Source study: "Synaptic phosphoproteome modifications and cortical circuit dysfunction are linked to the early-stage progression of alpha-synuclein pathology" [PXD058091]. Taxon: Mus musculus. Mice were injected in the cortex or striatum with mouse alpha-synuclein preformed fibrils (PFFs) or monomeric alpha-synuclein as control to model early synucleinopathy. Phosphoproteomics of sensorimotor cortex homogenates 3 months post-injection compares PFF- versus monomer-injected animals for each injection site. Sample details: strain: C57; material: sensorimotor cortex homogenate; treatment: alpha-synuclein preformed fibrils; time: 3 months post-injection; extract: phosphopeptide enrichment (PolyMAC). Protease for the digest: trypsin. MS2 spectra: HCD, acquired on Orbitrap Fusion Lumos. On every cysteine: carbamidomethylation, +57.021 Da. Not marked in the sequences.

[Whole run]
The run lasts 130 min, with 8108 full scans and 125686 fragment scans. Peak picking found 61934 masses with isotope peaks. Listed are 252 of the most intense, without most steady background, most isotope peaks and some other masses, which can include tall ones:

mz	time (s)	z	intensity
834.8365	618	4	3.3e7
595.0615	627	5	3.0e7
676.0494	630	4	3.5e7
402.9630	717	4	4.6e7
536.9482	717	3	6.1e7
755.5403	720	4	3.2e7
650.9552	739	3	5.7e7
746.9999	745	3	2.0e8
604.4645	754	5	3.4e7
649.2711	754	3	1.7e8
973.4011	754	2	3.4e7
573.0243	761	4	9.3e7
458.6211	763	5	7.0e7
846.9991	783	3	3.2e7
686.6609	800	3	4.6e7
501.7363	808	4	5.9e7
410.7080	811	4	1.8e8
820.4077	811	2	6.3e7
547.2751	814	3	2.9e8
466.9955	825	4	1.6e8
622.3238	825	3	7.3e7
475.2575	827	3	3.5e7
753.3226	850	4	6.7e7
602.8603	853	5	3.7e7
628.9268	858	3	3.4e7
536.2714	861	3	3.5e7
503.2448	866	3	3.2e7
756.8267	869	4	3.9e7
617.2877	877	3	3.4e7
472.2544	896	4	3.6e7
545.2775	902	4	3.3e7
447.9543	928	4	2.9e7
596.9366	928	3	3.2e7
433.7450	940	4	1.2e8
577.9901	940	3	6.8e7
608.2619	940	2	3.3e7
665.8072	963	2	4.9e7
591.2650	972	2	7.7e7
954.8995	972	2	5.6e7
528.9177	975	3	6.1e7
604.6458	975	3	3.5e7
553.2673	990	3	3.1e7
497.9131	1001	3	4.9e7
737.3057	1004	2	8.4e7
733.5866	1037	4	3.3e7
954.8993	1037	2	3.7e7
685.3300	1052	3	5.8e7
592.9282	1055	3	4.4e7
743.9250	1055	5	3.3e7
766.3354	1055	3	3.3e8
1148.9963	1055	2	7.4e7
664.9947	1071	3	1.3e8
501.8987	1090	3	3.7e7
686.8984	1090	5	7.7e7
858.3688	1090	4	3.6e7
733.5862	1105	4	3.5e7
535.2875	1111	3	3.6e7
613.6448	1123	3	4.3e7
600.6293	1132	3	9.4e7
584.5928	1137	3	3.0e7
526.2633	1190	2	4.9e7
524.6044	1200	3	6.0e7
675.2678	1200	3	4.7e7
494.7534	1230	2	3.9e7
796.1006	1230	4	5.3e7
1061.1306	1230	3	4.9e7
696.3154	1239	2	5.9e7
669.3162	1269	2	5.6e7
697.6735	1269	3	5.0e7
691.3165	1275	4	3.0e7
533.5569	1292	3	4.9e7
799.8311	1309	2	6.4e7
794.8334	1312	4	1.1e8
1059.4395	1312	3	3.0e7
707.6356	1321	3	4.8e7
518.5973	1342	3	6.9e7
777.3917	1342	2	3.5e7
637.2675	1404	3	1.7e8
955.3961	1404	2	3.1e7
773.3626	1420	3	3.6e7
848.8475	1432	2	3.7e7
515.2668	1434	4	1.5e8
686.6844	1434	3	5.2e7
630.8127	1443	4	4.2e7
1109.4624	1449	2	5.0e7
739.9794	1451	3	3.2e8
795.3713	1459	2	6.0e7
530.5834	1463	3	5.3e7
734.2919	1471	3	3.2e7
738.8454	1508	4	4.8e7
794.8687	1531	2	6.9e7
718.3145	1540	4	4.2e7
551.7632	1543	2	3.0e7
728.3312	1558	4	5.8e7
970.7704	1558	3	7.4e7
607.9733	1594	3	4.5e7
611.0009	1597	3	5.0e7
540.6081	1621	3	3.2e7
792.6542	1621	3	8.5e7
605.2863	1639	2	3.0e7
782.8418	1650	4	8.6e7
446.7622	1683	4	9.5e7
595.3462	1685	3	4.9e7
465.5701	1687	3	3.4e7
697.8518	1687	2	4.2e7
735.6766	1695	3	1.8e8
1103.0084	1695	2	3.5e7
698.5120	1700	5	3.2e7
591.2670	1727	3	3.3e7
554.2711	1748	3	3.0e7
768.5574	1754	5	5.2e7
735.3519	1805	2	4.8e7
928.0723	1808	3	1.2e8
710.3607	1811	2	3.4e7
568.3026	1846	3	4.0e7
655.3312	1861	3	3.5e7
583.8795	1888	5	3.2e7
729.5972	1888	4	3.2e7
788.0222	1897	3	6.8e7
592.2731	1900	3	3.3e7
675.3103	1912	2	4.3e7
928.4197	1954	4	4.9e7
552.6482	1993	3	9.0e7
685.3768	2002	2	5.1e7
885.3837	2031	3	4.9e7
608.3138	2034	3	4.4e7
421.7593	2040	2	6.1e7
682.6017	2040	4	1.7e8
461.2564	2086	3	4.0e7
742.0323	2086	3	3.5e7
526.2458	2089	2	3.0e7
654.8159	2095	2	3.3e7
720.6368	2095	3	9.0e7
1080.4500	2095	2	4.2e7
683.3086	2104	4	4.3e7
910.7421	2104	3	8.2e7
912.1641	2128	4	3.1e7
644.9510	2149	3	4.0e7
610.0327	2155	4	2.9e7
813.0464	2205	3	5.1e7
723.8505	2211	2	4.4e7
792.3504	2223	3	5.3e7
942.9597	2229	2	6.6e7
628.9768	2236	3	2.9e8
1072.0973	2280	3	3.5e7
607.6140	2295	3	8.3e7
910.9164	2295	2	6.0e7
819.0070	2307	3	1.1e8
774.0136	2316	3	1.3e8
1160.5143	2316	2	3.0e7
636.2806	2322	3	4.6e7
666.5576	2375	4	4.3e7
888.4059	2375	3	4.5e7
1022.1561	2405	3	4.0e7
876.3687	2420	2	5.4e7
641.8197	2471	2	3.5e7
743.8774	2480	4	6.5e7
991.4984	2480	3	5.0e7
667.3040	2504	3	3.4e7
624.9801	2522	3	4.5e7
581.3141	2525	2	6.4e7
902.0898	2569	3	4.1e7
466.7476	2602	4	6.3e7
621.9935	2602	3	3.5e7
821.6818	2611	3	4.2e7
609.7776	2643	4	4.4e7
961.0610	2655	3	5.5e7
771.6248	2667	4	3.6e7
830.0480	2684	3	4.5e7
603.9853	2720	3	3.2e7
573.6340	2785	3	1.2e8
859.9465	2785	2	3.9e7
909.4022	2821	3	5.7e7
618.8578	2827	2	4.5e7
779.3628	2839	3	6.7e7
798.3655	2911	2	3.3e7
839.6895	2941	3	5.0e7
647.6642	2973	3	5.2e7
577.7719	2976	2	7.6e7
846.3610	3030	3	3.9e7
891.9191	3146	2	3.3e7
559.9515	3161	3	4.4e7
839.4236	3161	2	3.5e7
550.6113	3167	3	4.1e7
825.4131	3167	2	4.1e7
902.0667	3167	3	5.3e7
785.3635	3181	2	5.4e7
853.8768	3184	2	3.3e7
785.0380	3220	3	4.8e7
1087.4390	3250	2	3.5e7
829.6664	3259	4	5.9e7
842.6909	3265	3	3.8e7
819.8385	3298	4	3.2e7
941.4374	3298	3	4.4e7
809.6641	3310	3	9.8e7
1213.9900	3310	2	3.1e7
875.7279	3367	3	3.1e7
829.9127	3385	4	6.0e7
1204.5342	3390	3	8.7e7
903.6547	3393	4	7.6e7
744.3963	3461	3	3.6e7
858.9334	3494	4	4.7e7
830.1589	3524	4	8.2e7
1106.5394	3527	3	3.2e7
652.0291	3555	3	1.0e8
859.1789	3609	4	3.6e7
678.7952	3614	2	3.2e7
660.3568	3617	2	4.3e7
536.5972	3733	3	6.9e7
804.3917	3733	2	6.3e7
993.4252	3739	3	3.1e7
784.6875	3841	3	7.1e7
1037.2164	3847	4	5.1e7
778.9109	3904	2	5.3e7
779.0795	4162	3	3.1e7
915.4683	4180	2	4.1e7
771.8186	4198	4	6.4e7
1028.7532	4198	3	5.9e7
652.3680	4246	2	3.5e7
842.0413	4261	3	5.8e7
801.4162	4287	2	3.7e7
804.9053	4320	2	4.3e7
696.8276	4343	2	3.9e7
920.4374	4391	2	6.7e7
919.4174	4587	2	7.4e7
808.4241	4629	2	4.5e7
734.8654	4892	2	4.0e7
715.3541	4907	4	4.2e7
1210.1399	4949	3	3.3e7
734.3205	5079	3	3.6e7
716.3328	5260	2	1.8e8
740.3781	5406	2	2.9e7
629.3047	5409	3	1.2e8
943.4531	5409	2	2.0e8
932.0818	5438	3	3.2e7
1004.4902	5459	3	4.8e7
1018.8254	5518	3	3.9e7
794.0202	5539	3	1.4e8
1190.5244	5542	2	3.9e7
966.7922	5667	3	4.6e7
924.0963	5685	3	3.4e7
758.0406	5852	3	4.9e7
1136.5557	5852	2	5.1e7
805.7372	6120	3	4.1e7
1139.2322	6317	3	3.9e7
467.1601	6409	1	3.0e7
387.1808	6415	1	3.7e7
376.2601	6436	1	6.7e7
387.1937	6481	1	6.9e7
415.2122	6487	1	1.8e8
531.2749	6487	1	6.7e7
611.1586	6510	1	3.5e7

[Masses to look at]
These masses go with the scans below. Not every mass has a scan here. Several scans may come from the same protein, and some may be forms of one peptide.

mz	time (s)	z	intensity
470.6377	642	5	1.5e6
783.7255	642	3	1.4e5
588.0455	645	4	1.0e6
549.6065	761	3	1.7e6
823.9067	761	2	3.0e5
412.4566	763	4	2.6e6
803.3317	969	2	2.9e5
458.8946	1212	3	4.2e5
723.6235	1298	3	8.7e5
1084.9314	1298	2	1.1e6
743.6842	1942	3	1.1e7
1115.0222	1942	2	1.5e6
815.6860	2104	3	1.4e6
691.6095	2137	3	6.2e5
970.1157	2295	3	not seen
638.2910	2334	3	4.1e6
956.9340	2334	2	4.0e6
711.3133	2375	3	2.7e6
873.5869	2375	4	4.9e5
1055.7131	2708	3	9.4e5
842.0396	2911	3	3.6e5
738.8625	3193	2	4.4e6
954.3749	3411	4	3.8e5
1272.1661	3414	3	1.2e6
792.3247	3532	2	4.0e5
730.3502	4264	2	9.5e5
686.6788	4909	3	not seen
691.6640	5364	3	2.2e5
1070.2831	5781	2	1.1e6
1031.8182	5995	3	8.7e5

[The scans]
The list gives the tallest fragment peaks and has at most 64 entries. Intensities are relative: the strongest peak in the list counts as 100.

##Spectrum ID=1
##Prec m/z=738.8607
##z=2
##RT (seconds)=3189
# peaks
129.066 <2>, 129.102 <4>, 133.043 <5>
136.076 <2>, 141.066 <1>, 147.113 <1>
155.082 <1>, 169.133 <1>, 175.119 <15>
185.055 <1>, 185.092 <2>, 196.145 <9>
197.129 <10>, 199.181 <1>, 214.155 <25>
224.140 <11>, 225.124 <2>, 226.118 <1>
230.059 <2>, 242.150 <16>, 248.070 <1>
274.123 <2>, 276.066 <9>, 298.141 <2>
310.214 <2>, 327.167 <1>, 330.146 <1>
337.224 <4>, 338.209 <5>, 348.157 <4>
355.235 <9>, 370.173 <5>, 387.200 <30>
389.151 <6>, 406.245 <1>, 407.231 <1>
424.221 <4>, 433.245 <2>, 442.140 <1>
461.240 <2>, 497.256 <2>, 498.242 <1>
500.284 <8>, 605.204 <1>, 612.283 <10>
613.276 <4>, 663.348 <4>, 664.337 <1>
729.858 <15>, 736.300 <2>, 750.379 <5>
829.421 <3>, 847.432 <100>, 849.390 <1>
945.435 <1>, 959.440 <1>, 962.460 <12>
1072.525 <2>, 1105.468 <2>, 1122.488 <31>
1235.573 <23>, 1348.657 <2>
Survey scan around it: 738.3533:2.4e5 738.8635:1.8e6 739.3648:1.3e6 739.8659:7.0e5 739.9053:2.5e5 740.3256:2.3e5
Identified fragments: 133.043: Imm-C(cam); 136.076: Imm-Y; 175.119: y1; 185.092: int(PS); 214.155: a2; 224.140: b2-H2O; 225.124: b2-NH3; 242.150: b2; 248.070: int(CD-CO); 274.123: int(IC); 276.066: int(CD); 330.146: int(PSY-H2O); 337.224: b3-H2O; 338.209: b3-NH3; 348.157: int(PSY); 355.235: b3; 370.173: y3-NH3; 387.200: y3; 389.151: int(ICD); 424.221: y7^2+; 461.240: int(PSYI); 497.256: b4-H2O; 498.242: b4-NH3; 500.284: y4; 612.283: b5-H2O; 663.348: y5; 729.858: precursor-H2O^2+; 750.379: y6; 829.421: y7-H2O; 847.432: y7; 945.435: y8-NH3; 959.440: b8-H2O; 962.460: y8; 1072.525: b9-H2O; 1105.468: y9-NH3; 1122.488: y9; 1235.573: y10; 1348.657: y11
Interpretation: QLICDPSYIPDR
ID confidence: 99%
From: Rab GDP dissociation inhibitor alpha (Gdi1, P50396)

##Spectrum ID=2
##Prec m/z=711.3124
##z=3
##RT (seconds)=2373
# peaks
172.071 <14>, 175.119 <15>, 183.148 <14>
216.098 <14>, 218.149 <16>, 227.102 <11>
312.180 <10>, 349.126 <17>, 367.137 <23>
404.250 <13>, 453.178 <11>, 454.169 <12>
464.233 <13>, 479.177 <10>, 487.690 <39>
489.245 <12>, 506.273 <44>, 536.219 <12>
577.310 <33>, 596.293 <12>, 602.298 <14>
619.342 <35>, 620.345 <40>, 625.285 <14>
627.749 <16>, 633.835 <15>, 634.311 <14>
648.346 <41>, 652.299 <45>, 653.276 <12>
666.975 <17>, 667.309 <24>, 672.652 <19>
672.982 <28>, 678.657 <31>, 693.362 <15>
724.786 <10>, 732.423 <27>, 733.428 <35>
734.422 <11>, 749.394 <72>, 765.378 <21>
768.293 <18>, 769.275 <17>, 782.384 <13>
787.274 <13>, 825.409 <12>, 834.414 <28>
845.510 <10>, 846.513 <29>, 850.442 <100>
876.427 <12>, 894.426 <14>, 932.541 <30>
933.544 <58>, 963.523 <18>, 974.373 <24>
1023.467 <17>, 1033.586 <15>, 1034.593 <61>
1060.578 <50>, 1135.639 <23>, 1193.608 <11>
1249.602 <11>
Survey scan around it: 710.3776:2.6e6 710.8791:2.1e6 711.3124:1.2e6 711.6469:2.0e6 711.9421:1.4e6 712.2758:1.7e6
Identified fragments: 175.119: y1; 216.098: int(SQ); 349.126: b3-H2O; 367.137: b3; 453.178: b8^2+; 454.169: b4; 487.690: b9-H3PO4^2+; 489.245: y4-NH3; 506.273: y4; 536.219: b10-H3PO4^2+; 577.310: y5; 633.835: y12-H3PO4^2+; 648.346: y6; 678.657: precursor-H3PO4^3+; 749.394: y7; 768.293: b7; 834.414: y16-H3PO4^2+; 850.442: y8; 963.523: y9; 974.373: b9-H3PO4; 1060.578: y10
Interpretation: DNHSQADHS[Phospho]PLTTAAPFSR
ID confidence: 99%
From: SH3 domain-binding protein 1 (Sh3bp1, P55194)
Likely interfering peptide: GNNTTSLLSQSVAK (2+), giving 172.071: b2; 218.149: y2; 404.250: y4; 619.342: y6; 732.423: y7; 845.510: y8; 932.541: y9; 1033.586: y10

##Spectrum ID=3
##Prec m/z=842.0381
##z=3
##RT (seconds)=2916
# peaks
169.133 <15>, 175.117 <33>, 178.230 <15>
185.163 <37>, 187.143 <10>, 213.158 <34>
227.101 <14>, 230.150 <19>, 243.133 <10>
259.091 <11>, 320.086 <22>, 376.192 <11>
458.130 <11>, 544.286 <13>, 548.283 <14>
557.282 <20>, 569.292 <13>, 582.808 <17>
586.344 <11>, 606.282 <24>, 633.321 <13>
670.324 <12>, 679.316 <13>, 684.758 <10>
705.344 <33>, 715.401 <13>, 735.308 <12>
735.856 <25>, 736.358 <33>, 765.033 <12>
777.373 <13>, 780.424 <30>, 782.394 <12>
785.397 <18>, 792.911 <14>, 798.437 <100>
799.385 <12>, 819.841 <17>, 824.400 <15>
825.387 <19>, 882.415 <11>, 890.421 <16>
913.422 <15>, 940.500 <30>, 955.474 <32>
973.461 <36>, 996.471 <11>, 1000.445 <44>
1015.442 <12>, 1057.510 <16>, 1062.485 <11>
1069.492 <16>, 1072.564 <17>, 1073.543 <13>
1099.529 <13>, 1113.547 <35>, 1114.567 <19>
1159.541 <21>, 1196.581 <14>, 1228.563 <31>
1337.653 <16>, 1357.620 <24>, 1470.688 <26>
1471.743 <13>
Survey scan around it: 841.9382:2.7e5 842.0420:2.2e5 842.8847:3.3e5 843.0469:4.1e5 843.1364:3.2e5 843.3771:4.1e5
Identified fragments: 227.101: b2; 569.292: y5; 799.385: y7; 913.422: y8; 1000.445: y9; 1099.529: y10; 1196.581: y11
Interpretation: EPTKPLES[Phospho]PTS[Phospho]PVSNETTSSFK at M+1
ID confidence: 50%
Competing matches: EPT[Phospho]KPLES[Phospho]PTSPVSNETTSSFK at M+1 - 15%; EPTKPLES[Phospho]PT[Phospho]SPVSNETTSSFK at M+1 - 10%
Positional isomers that this scan does not fully resolve.
From: A-kinase anchor protein 12 (Akap12, Q9WTQ5), if the peptide is right

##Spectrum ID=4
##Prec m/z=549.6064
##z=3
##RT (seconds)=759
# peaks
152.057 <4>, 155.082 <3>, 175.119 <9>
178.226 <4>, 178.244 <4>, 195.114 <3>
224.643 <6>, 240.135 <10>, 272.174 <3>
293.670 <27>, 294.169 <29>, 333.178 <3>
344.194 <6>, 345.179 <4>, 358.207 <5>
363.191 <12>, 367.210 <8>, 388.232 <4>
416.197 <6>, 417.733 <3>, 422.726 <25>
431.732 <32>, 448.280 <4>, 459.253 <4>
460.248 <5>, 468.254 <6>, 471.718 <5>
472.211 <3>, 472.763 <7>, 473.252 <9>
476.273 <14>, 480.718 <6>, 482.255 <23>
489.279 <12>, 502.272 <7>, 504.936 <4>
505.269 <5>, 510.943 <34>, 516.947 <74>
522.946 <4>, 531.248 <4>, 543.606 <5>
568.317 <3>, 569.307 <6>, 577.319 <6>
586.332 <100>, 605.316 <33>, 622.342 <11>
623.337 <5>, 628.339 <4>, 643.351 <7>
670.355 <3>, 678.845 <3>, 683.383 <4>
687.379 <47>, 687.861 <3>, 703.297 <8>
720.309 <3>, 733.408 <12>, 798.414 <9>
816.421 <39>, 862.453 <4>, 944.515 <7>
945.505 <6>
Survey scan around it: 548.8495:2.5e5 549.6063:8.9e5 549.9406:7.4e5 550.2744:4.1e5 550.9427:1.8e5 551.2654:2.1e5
Identified fragments: 175.119: y1; 293.670: y5^2+; 294.169: b2; 344.194: y6^2+; 363.191: b3-H3PO4; 367.210: b6-H3PO4^2+; 388.232: y3; 416.197: b6^2+; 431.732: b7-H3PO4^2+; 471.718: b7-H2O^2+; 472.211: b7-NH3^2+; 472.763: y8^2+; 476.273: b4-H3PO4; 480.718: b7^2+; 482.255: b8-H3PO4^2+; 489.279: y4; 516.947: precursor-H3PO4^3+; 531.248: b8^2+; 543.606: precursor-H2O^3+; 568.317: y5-H2O; 569.307: y5-NH3; 586.332: y5; 605.316: b5-H3PO4; 628.339: y11-H3PO4^2+; 670.355: y6-NH3; 687.379: y6; 687.861: b12-H3PO4^2+; 703.297: b5; 733.408: b6-H3PO4; 798.414: y7-H2O; 816.421: y7; 862.453: b7-H3PO4; 944.515: y8
Interpretation: RHS[Phospho]IEKETPTNVR
ID confidence: 99%
From: Spire type actin nucleation factor 1 (Spire1, A0A5H1ZRL1)

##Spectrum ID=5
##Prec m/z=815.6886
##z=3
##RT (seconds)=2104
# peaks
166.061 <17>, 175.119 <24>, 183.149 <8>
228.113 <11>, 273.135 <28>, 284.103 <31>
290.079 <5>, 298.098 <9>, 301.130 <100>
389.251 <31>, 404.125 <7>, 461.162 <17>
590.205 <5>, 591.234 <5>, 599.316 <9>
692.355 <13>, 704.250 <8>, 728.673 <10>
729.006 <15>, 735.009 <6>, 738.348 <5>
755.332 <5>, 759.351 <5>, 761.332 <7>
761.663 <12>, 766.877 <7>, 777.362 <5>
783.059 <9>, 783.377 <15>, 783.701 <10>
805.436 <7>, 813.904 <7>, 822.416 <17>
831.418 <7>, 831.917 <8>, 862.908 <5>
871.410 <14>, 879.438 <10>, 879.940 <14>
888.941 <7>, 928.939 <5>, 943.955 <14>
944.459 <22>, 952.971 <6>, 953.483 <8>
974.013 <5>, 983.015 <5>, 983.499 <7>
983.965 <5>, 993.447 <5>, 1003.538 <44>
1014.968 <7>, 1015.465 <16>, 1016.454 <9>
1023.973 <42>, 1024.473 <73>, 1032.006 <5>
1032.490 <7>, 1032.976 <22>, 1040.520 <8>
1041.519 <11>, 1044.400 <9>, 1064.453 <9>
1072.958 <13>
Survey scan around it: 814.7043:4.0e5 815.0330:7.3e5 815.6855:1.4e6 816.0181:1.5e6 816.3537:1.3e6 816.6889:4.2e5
Identified fragments: 175.119: y1; 273.135: a2; 290.079: int(CE); 298.098: int(HC); 301.130: b2; 389.251: y3; 404.125: int(CEN); 461.162: b3; 590.205: b4; 692.355: y6; 704.250: b5; 761.332: y19^3+; 761.663: y19^3+ 13C; 805.436: y7; 822.416: y15-H3PO4^2+; 871.410: y15^2+; 879.438: y16-H3PO4^2+; 879.940: y16-H3PO4^2+ 13C; 943.955: y17-H3PO4^2+; 944.459: y17-H3PO4^2+ 13C; 1003.538: y9; 1023.973: y18-H3PO4^2+; 1024.473: y18-H3PO4^2+ 13C; 1064.453: y18-NH3^2+; 1072.958: y18^2+
Interpretation: YHCENPASCRS[Phospho]PTLSTDTLR
ID confidence: 80%
Competing matches: YHCENPAS[Phospho]CRSPTLSTDTLR - 10%
Positional isomers that this scan does not fully resolve.
From: IQ motif and SEC7 domain-containing protein 3 (Iqsec3, Q3TES0)

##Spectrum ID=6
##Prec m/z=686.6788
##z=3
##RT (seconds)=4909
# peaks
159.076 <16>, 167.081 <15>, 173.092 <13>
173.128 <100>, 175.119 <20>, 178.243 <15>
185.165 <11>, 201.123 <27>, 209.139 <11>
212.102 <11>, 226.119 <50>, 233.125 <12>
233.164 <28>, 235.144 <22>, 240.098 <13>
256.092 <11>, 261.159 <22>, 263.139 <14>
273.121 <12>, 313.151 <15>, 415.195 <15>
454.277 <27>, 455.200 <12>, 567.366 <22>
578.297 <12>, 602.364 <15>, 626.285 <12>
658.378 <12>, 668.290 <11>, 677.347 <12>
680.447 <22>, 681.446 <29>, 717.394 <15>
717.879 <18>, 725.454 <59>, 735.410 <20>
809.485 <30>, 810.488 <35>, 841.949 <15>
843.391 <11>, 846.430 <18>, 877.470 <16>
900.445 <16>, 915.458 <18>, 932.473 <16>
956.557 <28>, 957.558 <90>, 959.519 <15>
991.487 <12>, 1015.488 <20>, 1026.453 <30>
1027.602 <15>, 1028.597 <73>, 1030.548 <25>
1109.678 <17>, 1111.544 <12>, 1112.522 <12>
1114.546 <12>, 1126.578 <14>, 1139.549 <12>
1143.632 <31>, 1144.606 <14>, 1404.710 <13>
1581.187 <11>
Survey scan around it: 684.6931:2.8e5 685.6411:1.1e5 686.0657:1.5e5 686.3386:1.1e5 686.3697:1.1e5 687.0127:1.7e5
Identified fragments: 175.119: y1; 233.164: a2; 261.159: b2; 602.364: y5; 717.394: y6; 735.410: y14-H3PO4^2+; 846.430: y7; 959.519: y8; 1030.548: y9; 1143.632: y10
Interpretation: LFTES[Phospho]TGVLALEDKELGR
ID confidence: 70%
Competing matches: LFTEST[Phospho]GVLALEDKELGR - 25%; LFT[Phospho]ESTGVLALEDKELGR - 5%
Positional isomers that this scan does not fully resolve.
From: Calcium-dependent secretion activator 1 (Cadps, Q80TJ1) (or a close relative)

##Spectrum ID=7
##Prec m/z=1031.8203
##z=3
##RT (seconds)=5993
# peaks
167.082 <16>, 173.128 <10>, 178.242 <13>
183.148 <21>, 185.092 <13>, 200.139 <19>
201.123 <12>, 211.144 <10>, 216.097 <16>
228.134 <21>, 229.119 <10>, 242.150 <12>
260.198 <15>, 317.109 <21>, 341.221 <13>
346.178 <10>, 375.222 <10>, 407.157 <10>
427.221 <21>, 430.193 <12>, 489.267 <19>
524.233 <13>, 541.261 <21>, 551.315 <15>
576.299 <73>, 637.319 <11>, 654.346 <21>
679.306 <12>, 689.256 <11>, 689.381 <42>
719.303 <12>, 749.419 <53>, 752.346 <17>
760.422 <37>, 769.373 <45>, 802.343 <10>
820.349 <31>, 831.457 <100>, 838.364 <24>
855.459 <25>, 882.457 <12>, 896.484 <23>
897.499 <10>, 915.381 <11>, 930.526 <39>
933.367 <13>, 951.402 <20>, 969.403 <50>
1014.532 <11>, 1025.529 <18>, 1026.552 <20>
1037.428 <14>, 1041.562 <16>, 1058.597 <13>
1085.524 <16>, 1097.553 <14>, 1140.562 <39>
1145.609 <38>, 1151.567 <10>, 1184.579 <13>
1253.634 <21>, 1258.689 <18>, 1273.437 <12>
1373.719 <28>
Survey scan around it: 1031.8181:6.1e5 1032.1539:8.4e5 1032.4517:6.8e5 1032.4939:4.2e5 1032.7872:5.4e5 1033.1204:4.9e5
Identified fragments: 242.150: int(VAA); 260.198: y2; 317.109: int(SND); 375.222: y3; 407.157: b4-H3PO4; 427.221: int(PSLE); 430.193: int(ISND); 489.267: y4; 541.261: int(PSLEN); 576.299: y5; 654.346: int(PSLENL); 689.381: y6; 760.422: y7; 831.457: y8; 838.364: b9-H3PO4; 930.526: y9; 969.403: b10-H3PO4; 1041.562: y10-NH3; 1058.597: y10; 1145.609: y11; 1258.689: y12; 1373.719: y13
Interpretation: S[Phospho]YSSSSGSLMPSLENLDLSQVAAISNDLK
ID confidence: 25%
Competing matches: SYSSSSGS[Phospho]LMPSLENLDLSQVAAISNDLK - 20%; SYSS[Phospho]SSGSLMPSLENLDLSQVAAISNDLK - 15%; SYSSS[Phospho]SGSLMPSLENLDLSQVAAISNDLK - 15%
Positional isomers that this scan does not fully resolve.
From: Neurofilament light polypeptide (Nefl, P08551), if the peptide is right

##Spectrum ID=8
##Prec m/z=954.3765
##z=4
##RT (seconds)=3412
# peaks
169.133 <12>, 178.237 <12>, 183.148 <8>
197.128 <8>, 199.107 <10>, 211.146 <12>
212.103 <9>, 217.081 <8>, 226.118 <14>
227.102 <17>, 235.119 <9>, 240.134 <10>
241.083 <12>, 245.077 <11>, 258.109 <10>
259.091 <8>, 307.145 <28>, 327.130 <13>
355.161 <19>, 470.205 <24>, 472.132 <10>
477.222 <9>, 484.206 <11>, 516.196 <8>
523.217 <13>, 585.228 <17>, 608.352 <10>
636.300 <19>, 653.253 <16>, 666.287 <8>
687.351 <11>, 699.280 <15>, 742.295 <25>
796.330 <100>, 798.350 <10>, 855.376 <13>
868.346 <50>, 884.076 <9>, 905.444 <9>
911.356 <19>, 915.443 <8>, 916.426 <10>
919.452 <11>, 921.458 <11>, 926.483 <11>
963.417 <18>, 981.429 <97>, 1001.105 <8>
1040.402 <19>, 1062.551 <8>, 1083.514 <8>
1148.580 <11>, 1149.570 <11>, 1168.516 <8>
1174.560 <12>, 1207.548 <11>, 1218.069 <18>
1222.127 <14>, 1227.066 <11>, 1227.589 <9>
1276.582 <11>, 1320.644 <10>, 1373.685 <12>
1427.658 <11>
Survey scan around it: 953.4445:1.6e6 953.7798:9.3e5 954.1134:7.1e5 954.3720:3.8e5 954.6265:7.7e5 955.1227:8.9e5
Identified fragments: 307.145: y2; 327.130: int(DPN); 355.161: int(PEQ); 470.205: y3; 484.206: int(PEQE); 516.196: int(EQEE); 653.253: int(PHSESD); 666.287: b7; 699.280: y5; 742.295: int(PEQEEE); 796.330: y6; 868.346: b9; 911.356: y7; 963.417: b10-H2O; 981.429: b10; 1040.402: y8
Interpretation: GSAPHSESDIPEQEEEILGS[Phospho]DDDEQEDPNDYCK
ID confidence: 90%
From: SRSF protein kinase 1 (Srpk1, O70551)

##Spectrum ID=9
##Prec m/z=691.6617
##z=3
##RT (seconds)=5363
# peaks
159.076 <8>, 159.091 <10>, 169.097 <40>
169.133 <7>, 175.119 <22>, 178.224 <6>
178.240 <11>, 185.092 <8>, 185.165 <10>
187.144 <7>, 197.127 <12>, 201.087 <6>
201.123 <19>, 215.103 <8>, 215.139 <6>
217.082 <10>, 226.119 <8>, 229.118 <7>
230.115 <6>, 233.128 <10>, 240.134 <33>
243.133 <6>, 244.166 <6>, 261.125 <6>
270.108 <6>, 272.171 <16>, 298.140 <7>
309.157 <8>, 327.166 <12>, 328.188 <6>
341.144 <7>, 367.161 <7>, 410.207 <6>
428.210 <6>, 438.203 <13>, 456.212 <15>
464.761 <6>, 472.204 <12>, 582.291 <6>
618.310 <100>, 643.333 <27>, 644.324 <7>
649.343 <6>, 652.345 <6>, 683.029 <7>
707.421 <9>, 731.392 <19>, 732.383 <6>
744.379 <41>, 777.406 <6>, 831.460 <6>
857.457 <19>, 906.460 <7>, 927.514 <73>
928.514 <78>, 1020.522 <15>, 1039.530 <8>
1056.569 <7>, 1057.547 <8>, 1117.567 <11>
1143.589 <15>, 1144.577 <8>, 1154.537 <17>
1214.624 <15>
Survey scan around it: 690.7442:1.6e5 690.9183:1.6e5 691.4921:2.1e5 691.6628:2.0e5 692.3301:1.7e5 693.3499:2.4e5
Identified fragments: 159.091: Imm-W; 175.119: y1; 272.171: y2; 643.333: y5; 744.379: y6; 857.457: y7; 1020.522: y8; 1117.567: y9
Interpretation: TS[Phospho]SLDTITGPYLTGQWPR
ID confidence: 25%
Competing matches: T[Phospho]SSLDTITGPYLTGQWPR - 20%; TSS[Phospho]LDTITGPYLTGQWPR - 15%; TSSLDTIT[Phospho]GPYLTGQWPR - 15%
Positional isomers that this scan does not fully resolve.
From: Glucocorticoid-induced transcript 1 protein (Glcci1, Q8K3I9), if the peptide is right

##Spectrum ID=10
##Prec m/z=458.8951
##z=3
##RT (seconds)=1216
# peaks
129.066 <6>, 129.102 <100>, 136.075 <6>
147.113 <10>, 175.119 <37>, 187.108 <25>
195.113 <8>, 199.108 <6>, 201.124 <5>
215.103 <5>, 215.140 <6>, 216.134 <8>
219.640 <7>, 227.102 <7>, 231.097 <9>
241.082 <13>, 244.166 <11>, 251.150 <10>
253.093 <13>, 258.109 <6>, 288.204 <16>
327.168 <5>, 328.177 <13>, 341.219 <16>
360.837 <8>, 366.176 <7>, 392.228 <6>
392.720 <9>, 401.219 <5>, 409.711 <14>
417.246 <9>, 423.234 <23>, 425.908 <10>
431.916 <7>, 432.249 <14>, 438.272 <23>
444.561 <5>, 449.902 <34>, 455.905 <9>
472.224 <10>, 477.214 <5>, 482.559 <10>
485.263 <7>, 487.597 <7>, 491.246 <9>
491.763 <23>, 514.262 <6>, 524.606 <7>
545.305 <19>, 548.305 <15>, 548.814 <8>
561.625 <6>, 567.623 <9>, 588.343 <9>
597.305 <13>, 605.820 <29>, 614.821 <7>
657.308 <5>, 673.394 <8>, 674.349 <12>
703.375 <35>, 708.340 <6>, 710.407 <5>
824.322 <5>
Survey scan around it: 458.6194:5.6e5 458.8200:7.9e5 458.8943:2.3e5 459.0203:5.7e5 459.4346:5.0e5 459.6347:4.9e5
Identified fragments: 129.102: y1-H2O; 147.113: y1; 219.640: y4^2+; 244.166: y2; 341.219: y3; 438.272: y4; 597.305: b7-H3PO4; 824.322: b8
Interpretation: KGTS[Phospho]PGSELPPPK
ID confidence: 60%
Competing matches: KGTSPGS[Phospho]ELPPPK - 20%; KGT[Phospho]SPGSELPPPK - 10%
Positional isomers that this scan does not fully resolve.
From: Protein PRRC2A (Prrc2a, Q7TSC1)

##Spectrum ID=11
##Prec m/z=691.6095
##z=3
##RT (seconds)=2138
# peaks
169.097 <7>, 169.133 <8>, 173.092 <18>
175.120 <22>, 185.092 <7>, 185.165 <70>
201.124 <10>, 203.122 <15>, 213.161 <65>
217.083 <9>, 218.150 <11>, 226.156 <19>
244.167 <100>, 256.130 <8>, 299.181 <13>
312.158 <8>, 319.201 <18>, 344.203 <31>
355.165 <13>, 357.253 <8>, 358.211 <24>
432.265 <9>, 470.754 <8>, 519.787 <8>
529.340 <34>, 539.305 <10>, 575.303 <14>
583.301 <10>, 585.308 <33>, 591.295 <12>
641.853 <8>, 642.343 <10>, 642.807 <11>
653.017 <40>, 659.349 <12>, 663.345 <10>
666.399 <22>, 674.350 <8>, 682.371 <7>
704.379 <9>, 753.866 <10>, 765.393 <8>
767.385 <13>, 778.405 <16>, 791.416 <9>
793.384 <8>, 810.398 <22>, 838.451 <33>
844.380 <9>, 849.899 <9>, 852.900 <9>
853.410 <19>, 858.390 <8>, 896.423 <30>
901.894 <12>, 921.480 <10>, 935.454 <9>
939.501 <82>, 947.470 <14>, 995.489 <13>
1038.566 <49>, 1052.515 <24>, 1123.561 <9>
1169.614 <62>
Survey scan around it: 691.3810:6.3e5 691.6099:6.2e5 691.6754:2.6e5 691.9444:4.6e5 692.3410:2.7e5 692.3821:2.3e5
Identified fragments: 173.092: b2; 226.156: y2-H2O; 244.167: y2; 357.253: y3; 753.866: y13-H3PO4^2+; 778.405: y6; 844.380: b8-H3PO4; 901.894: y15-H3PO4^2+
Interpretation: TAS[Phospho]ETRSEGS[Phospho]EYEEIPK
ID confidence: 60%
Competing matches: TASETRS[Phospho]EGS[Phospho]EYEEIPK - 10%; TASET[Phospho]RSEGS[Phospho]EYEEIPK - 10%
Positional isomers that this scan does not fully resolve.
From: Protein PRRC2A (Prrc2a, Q7TSC1), if the peptide is right

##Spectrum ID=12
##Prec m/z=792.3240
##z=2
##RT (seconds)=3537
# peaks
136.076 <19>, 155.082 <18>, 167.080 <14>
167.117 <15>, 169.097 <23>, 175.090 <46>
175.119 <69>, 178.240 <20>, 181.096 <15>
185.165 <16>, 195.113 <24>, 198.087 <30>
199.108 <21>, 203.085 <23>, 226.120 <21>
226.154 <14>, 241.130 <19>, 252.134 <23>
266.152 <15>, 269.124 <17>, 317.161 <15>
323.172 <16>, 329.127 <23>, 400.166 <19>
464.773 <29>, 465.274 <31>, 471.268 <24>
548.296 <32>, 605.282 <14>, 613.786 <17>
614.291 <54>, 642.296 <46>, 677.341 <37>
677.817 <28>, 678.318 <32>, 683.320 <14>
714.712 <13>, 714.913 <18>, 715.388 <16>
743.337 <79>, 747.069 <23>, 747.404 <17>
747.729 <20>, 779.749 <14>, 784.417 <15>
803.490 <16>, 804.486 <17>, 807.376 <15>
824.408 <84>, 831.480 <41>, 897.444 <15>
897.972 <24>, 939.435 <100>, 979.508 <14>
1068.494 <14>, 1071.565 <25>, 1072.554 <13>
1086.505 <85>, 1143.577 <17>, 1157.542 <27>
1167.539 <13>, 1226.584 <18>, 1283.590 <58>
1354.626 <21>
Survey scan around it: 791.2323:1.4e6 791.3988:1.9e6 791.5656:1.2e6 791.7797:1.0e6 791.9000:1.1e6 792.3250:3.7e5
Identified fragments: 175.090: a2; 175.119: y1; 203.085: b2; 329.127: b4-H3PO4; 400.166: b5-H3PO4; 548.296: y4; 613.786: y10-H3PO4^2+; 642.296: y11-H3PO4^2+; 677.341: y5; 677.817: y12-H3PO4^2+; 678.318: y12-H3PO4^2+ 13C; 743.337: precursor-H3PO4^2+; 807.376: y6-NH3; 824.408: y6; 939.435: y7; 1068.494: y8-H2O; 1086.505: y8; 1157.542: y9; 1283.590: y11-H3PO4; 1354.626: y12-H3PO4
Interpretation: MAGS[Phospho]AFDFENMKR
ID confidence: 99%
From: Rab GDP dissociation inhibitor alpha (Gdi1, P50396)

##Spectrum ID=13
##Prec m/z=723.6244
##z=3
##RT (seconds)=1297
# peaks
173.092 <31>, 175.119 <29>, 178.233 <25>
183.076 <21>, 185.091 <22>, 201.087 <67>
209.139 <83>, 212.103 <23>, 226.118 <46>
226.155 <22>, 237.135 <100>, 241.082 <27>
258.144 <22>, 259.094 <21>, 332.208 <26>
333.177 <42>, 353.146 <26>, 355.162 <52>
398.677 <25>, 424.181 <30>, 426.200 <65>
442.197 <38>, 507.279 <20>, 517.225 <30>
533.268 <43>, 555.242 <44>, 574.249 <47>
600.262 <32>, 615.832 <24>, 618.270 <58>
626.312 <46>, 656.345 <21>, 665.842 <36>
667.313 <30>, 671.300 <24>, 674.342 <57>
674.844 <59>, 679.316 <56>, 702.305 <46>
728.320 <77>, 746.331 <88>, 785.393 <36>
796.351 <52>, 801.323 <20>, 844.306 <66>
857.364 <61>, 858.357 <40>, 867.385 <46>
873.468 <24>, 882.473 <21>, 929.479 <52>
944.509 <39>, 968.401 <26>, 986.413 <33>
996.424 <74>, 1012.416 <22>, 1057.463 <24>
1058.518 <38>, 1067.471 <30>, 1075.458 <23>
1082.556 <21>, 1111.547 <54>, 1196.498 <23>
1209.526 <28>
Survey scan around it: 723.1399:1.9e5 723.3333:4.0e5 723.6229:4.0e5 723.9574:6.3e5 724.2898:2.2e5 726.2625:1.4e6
Identified fragments: 258.144: y2-H2O; 333.177: y3; 353.146: b4-H2O; 355.162: int(PQE); 424.181: b5-H2O; 426.200: int(EAPQ); 442.197: b5; 517.225: y5-H3PO4; 555.242: int(PQEAE); 618.270: y6-H3PO4; 667.313: b7; 746.331: y8-H3PO4; 796.351: b8; 844.306: y8; 867.385: b9; 996.424: b10; 1067.471: b11; 1075.458: y11-H3PO4; 1196.498: b12
Interpretation: GPSEAPQEAEAEEGATS[Phospho]DGEK
ID confidence: 95%
Competing matches: GPSEAPQEAEAEEGAT[Phospho]SDGEK - 5%
Positional isomers that this scan does not fully resolve.
From: A-kinase anchor protein 12 (Akap12, Q9WTQ5)

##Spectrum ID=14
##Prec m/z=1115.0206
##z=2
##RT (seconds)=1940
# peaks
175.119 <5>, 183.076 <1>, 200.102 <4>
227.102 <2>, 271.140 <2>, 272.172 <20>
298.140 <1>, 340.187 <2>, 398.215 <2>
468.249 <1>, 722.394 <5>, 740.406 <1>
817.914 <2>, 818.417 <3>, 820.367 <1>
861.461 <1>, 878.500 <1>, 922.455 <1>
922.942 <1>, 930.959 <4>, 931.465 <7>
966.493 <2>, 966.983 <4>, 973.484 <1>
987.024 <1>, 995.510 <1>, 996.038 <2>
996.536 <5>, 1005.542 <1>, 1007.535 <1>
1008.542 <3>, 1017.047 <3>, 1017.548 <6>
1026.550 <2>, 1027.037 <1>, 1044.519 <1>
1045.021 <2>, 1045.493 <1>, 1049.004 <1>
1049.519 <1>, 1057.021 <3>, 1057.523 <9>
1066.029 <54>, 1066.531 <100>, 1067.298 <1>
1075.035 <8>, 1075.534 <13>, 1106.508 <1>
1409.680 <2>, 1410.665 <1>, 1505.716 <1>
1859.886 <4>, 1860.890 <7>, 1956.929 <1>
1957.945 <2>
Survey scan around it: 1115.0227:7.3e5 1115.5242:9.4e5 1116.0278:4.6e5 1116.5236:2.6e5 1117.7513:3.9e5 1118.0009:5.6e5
Identified fragments: 175.119: y1; 183.076: b2-NH3; 200.102: b2; 271.140: b3; 272.172: y2; 298.140: int(APE); 340.187: int(PEL); 398.215: y4-H3PO4; 722.394: y8-H3PO4; 817.914: y15-H3PO4^2+; 818.417: y15-H3PO4^2+ 13C; 820.367: y8; 878.500: y9-H3PO4; 930.959: y17-H3PO4^2+; 931.465: y17-H3PO4^2+ 13C; 966.493: y18-H3PO4^2+; 1007.535: y10-H3PO4; 1066.029: precursor-H3PO4^2+; 1066.531: precursor-H3PO4^2+ 13C; 1106.508: precursor-NH3^2+; 1409.680: b12; 1859.886: b18-H3PO4; 1860.890: b18-H3PO4 13C; 1956.929: b19-H3PO4; 1957.945: b19-H3PO4 13C
Interpretation: AQAPELQQEEERPGAVGS[Phospho]PR
ID confidence: 90%
From: IQ motif and SEC7 domain-containing protein 3 (Iqsec3, Q3TES0)

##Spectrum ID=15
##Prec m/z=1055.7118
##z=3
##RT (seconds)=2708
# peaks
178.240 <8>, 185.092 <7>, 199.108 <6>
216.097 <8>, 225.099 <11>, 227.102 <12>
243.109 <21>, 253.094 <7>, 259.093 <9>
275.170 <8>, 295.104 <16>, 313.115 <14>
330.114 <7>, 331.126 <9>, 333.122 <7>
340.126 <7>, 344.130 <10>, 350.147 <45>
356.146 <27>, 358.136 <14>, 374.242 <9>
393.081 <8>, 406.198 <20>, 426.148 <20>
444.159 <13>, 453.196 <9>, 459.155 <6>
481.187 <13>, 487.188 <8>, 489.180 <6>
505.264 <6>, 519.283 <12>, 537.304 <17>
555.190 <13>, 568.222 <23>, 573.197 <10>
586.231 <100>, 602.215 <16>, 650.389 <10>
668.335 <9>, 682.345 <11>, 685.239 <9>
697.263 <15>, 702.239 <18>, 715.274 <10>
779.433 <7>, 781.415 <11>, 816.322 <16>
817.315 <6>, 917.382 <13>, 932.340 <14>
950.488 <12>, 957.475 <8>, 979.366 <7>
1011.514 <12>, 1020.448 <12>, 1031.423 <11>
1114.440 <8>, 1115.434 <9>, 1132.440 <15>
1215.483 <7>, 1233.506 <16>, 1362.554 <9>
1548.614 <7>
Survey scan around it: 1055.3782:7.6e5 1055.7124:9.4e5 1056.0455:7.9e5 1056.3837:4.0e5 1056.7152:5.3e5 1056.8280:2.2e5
Identified fragments: 199.108: int(EP-CO); 216.097: a2; 225.099: y2-H2O; 227.102: int(EP); 243.109: y2; 253.094: int(DH); 259.093: int(EE); 313.115: b3-H2O; 331.126: b3; 333.122: int(NSM); 340.126: y3-H2O; 344.130: int(PMD); 356.146: int(EEP); 358.136: y3; 444.159: b4-H2O; 481.187: int(PMDH); 487.188: int(MEEP); 489.180: y4; 568.222: y5-H2O; 573.197: b5-H2O; 586.231: y5; 602.215: int(PEEMD); 697.263: y6-H2O; 702.239: b6-H2O; 715.274: y6; 816.322: y7; 817.315: b7; 917.382: y8; 1031.423: y9; 1114.440: y10-H2O; 1115.434: y10-NH3; 1215.483: y11-H2O; 1233.506: y11; 1362.554: y12; 1548.614: y14
Interpretation: ENSMEEPEEMDS[Phospho]QDAETTNTTEPMDHS at M+1
ID confidence: 80%
Competing matches: ENS[Phospho]MEEPEEMDSQDAETTNTTEPMDHS at M+1 - 20%
Positional isomers that this scan does not fully resolve.
From: Deubiquitinating protein VCPIP1 (Vcpip1, Q8CDG3)

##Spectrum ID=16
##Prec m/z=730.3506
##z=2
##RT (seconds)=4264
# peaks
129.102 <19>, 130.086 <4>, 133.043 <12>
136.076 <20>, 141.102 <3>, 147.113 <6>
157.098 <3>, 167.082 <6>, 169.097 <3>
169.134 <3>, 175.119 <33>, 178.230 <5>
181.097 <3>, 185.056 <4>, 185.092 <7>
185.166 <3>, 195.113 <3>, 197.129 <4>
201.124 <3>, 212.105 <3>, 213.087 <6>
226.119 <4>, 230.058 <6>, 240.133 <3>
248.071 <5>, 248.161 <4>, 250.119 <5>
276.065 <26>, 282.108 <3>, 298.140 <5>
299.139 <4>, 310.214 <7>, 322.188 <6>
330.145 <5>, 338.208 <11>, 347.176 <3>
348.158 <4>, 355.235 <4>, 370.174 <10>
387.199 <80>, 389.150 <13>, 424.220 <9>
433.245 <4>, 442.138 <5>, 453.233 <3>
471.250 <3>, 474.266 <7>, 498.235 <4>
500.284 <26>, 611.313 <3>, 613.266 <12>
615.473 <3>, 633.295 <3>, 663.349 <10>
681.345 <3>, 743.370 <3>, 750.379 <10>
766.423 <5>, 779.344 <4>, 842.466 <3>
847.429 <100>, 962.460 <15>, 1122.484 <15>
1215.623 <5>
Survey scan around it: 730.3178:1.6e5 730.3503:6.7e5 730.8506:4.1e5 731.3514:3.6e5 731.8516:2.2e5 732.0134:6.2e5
Against scan 1, this peptide measures about 17.02 Da lighter. Shared peaks include that scan's y3, y4, y5, y6, y7, y7^2+, y8 and y9. Shifted by that mass: that scan's b3 to 338.208.
Identified fragments: 133.043: Imm-C(cam); 136.076: Imm-Y; 157.098: int(PS-CO); 167.082: int(PS-H2O); 175.119: y1; 185.092: int(PS); 197.129: a2; 213.087: int(DP); 248.071: int(CD-CO); 276.065: int(CD); 310.214: a3; 330.145: int(PSY-H2O); 338.208: b3; 348.158: int(PSY); 370.174: y3-NH3; 387.199: y3; 389.150: int(ICD); 424.220: y7^2+; 498.235: b4; 500.284: y4; 613.266: b5; 663.349: y5; 750.379: y6; 779.344: b7-H2O; 847.429: y7; 962.460: y8; 1122.484: y9
Interpretation: [Gln->pyro-Glu]-QLICDPSYIPDR
ID confidence: 99%
From: Rab GDP dissociation inhibitor alpha (Gdi1, P50396)

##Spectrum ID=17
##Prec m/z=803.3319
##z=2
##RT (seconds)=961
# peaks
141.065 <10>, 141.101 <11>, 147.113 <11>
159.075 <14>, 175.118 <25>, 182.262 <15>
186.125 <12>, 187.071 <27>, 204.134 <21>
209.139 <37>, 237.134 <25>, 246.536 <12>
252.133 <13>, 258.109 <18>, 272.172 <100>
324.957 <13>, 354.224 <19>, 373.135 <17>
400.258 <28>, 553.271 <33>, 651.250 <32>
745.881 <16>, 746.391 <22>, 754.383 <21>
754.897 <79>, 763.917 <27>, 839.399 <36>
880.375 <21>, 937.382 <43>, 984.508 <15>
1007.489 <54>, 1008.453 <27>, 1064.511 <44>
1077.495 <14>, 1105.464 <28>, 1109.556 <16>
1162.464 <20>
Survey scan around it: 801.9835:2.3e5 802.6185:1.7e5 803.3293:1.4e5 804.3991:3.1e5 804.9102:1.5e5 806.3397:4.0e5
Identified fragments: 159.075: a2; 175.118: y1; 187.071: b2; 258.109: b3; 272.172: y2; 373.135: b4; 553.271: y5-H3PO4; 651.250: y5; 839.399: y9-H3PO4; 937.382: y9; 1007.489: y11-H3PO4; 1064.511: y12-H3PO4; 1105.464: y11
Interpretation: ADADAGPAGGTAPDS[Phospho]PR
ID confidence: 99%
From: Cytohesin-2 (Cyth2, A0A991EQU8)

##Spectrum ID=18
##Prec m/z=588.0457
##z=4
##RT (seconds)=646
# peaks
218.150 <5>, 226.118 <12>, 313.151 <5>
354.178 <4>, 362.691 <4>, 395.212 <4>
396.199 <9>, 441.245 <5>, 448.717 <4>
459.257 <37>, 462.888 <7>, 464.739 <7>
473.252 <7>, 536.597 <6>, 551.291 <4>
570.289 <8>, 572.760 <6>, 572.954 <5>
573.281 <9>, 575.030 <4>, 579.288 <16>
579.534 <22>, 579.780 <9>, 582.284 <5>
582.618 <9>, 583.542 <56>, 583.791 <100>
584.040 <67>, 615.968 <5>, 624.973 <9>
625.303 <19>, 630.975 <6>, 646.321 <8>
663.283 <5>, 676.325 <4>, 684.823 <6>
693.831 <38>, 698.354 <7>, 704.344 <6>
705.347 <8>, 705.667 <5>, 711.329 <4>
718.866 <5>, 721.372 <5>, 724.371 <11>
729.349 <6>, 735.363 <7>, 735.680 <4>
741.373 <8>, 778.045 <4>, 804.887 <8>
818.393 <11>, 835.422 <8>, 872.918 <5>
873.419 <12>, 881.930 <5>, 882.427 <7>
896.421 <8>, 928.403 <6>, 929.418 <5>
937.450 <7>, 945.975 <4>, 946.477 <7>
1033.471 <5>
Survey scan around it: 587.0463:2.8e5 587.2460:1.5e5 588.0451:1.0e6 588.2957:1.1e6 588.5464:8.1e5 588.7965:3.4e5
Identified fragments: 218.150: y2; 226.118: int(PQ); 313.151: int(PGSA); 354.178: y7-NH3^2+; 362.691: y7^2+; 395.212: b3-H2O; 396.199: b3-NH3; 441.245: y5-H2O; 448.717: y9^2+; 459.257: y5; 462.888: y13^3+; 473.252: b9-H2O^2+; 551.291: int(PPGGNK); 570.289: y6-NH3; 572.760: y11-NH3^2+; 583.542: precursor-H2O^4+; 583.791: precursor-NH3^4+; 584.040: precursor-NH3^4+ 13C; 630.975: b17^3+; 646.321: y19^3+; 663.283: int(PQQHGD); 684.823: y13-H2O^2+; 693.831: y13^2+; 698.354: y20^3+; 704.344: b7-NH3; 718.866: b13-NH3^2+; 721.372: b7; 724.371: y7; 804.887: b15-NH3^2+; 818.393: b8-NH3; 835.422: b8; 872.918: b16-H2O^2+; 873.419: b16-NH3^2+; 881.930: b16^2+; 882.427: b16^2+ 13C; 896.421: y9; 937.450: b17-NH3^2+; 946.477: b9-NH3; 1033.471: y10
Interpretation: QQRPPGGNKPQQHGDHQPGSAK
ID confidence: 99%
From: CBP80/20-dependent translation initiation factor (Ctif, Q6PEE2)

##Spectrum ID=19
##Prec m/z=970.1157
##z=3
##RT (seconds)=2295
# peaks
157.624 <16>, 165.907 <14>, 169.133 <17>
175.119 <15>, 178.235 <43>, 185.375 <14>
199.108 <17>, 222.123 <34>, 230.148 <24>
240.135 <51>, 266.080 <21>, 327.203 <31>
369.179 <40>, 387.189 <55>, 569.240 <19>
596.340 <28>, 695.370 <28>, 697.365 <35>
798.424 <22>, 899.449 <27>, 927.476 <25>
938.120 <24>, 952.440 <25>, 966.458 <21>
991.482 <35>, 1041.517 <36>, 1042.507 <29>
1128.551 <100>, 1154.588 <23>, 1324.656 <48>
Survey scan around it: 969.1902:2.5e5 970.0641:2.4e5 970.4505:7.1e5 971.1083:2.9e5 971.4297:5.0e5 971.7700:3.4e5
Identified fragments: 199.108: int(PT); 230.148: a2; 240.135: b2-H2O; 327.203: int(PTK); 369.179: b3-H2O; 387.189: b3; 596.340: y5; 695.370: b6-H2O; 798.424: y7; 927.476: y8; 1041.517: y9; 1128.551: y10
Interpretation: EKEPTKPLES[Phospho]PTS[Phospho]PVSNETTSSFKK
ID confidence: 70%
Competing matches: EKEPT[Phospho]KPLESPTS[Phospho]PVSNETTSSFKK - 5%; EKEPTKPLESPT[Phospho]S[Phospho]PVSNETTSSFKK - 5%
Positional isomers that this scan does not fully resolve.
From: A-kinase anchor protein 12 (Akap12, Q9WTQ5), if the peptide is right

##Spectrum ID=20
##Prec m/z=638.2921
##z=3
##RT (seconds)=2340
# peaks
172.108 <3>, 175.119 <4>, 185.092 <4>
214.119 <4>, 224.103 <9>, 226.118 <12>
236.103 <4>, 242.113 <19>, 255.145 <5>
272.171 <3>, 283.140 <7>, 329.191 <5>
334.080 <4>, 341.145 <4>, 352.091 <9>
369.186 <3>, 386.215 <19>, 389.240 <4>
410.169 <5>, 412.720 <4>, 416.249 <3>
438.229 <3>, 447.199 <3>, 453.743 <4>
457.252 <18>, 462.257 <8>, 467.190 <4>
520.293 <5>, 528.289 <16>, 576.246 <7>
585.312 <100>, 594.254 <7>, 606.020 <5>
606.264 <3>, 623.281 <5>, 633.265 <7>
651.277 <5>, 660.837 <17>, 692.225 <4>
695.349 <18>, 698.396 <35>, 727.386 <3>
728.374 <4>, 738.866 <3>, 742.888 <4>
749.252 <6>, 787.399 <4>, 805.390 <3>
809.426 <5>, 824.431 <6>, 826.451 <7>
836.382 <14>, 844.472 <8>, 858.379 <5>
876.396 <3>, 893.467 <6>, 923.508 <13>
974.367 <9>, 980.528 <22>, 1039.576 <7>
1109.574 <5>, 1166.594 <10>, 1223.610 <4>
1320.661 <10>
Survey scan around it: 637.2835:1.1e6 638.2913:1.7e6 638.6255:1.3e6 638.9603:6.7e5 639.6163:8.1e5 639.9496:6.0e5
Identified fragments: 175.119: y1; 185.092: int(PS); 214.119: a2; 224.103: b2-H2O; 226.118: int(QP); 242.113: b2; 255.145: y2-NH3; 272.171: y2; 283.140: int(GPQ); 329.191: y3; 334.080: int(PSS[Phospho]-H2O); 341.145: int(PGGE); 352.091: int(PSS[Phospho]); 369.186: y4-NH3; 386.215: y4; 453.743: y10-NH3^2+; 457.252: y5; 462.257: y10^2+; 528.289: y6; 585.312: y7; 660.837: y15^2+; 695.349: y16-H3PO4^2+; 698.396: y8; 738.866: y17-H3PO4^2+; 787.399: y18-H3PO4^2+; 809.426: y9-NH3; 826.451: y9; 836.382: y18^2+; 923.508: y10; 980.528: y11; 1109.574: y12; 1166.594: y13; 1223.610: y14; 1320.661: y15
Interpretation: [Acetyl]-AQPSS[Phospho]PGGEGPQLGAAGGPR
ID confidence: 95%
From: Spire type actin nucleation factor 1 (Spire1, A0A5H1ZRL1)

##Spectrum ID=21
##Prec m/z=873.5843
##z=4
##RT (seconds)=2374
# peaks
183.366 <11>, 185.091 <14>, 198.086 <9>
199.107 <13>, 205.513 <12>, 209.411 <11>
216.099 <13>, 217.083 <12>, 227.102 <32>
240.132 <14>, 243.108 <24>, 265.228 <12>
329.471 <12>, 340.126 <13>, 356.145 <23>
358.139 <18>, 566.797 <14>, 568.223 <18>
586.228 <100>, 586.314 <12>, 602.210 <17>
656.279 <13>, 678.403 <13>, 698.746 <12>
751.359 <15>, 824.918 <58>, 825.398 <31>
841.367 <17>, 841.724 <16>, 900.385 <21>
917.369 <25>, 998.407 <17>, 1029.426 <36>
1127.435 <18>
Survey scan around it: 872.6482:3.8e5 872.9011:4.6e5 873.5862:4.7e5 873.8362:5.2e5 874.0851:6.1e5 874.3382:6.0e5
Identified fragments: 243.108: y2; 340.126: y3-H2O; 356.145: int(EEP); 358.139: y3; 568.223: y5-H2O; 586.228: y5; 602.210: int(PEEMD); 900.385: b8-H3PO4; 917.369: y8; 1029.426: b9-H3PO4
Interpretation: AQKENS[Phospho]MEEPEEMDSQDAETTNTTEPMDHS
ID confidence: 55%
From: Deubiquitinating protein VCPIP1 (Vcpip1, Q8CDG3), if the peptide is right

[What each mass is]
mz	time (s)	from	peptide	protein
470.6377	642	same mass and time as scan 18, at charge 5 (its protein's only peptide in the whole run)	QQRPPGGNKPQQHGDHQPGSAK	Ctif (rests on one peptide)
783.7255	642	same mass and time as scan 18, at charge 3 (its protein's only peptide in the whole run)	QQRPPGGNKPQQHGDHQPGSAK	Ctif (rests on one peptide)
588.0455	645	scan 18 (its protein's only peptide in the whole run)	QQRPPGGNKPQQHGDHQPGSAK	Ctif (rests on one peptide)
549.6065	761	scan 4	RHS[Phospho]IEKETPTNVR	Spire1
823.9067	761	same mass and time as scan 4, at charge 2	RHS[Phospho]IEKETPTNVR	Spire1
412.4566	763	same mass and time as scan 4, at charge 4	RHS[Phospho]IEKETPTNVR	Spire1
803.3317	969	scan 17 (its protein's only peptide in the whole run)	ADADAGPAGGTAPDS[Phospho]PR	Cyth2 (rests on one peptide)
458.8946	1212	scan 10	KGTS[Phospho]PGSELPPPK (site uncertain)	Prrc2a
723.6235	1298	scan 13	GPSEAPQEAEAEEGATS[Phospho]DGEK (site uncertain)	Akap12
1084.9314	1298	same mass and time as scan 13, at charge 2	GPSEAPQEAEAEEGATS[Phospho]DGEK (site uncertain)	Akap12
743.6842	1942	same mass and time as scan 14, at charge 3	AQAPELQQEEERPGAVGS[Phospho]PR	Iqsec3
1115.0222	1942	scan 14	AQAPELQQEEERPGAVGS[Phospho]PR	Iqsec3
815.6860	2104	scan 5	YHCENPASCRS[Phospho]PTLSTDTLR (site uncertain)	Iqsec3
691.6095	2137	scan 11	TAS[Phospho]ETRSEGS[Phospho]EYEEIPK (uncertain)	Prrc2a, if the peptide is right
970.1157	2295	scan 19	EKEPTKPLES[Phospho]PTS[Phospho]PVSNETTSSFKK (uncertain)	Akap12, if the peptide is right
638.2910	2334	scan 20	[Acetyl]-AQPSS[Phospho]PGGEGPQLGAAGGPR	Spire1
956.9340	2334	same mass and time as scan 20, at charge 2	[Acetyl]-AQPSS[Phospho]PGGEGPQLGAAGGPR	Spire1
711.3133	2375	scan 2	DNHSQADHS[Phospho]PLTTAAPFSR	Sh3bp1
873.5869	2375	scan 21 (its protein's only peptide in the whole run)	AQKENS[Phospho]MEEPEEMDSQDAETTNTTEPMDHS (uncertain)	Vcpip1, if the peptide is right (rests on one peptide)
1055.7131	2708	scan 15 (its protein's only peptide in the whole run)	ENSMEEPEEMDS[Phospho]QDAETTNTTEPMDHS at M+1 (site uncertain)	Vcpip1 (rests on one peptide)
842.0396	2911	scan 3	EPTKPLES[Phospho]PTS[Phospho]PVSNETTSSFK at M+1 (uncertain)	Akap12, if the peptide is right
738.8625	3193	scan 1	QLICDPSYIPDR	Gdi1
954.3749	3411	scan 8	GSAPHSESDIPEQEEEILGS[Phospho]DDDEQEDPNDYCK	Srpk1
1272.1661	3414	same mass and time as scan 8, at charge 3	GSAPHSESDIPEQEEEILGS[Phospho]DDDEQEDPNDYCK	Srpk1
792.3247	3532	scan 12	MAGS[Phospho]AFDFENMKR	Gdi1
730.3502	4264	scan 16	[Gln->pyro-Glu]-QLICDPSYIPDR	Gdi1
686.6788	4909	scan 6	LFTES[Phospho]TGVLALEDKELGR (site uncertain)	Cadps (or a close relative)
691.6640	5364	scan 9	TS[Phospho]SLDTITGPYLTGQWPR (only a guess)	Glcci1, if the peptide is right
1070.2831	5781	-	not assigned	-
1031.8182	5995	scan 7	S[Phospho]YSSSSGSLMPSLENLDLSQVAAISNDLK (only a guess)	Nefl, if the peptide is right

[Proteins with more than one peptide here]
- Scans 1, 12 and 16: 2 peptides of Rab GDP dissociation inhibitor alpha (Gdi1, P50396). These scans cover residues 279-290 and 424-436 of its 447 residues.
- Scans 4 and 20: 2 peptides of Spire type actin nucleation factor 1 (Spire1, A0A5H1ZRL1). These scans cover residues 2-21 and 508-520 of its 743 residues.
- Scans 5 and 14: 2 peptides of IQ motif and SEC7 domain-containing protein 3 (Iqsec3, Q3TES0). These scans cover residues 239-258 and 636-655 of its 1195 residues.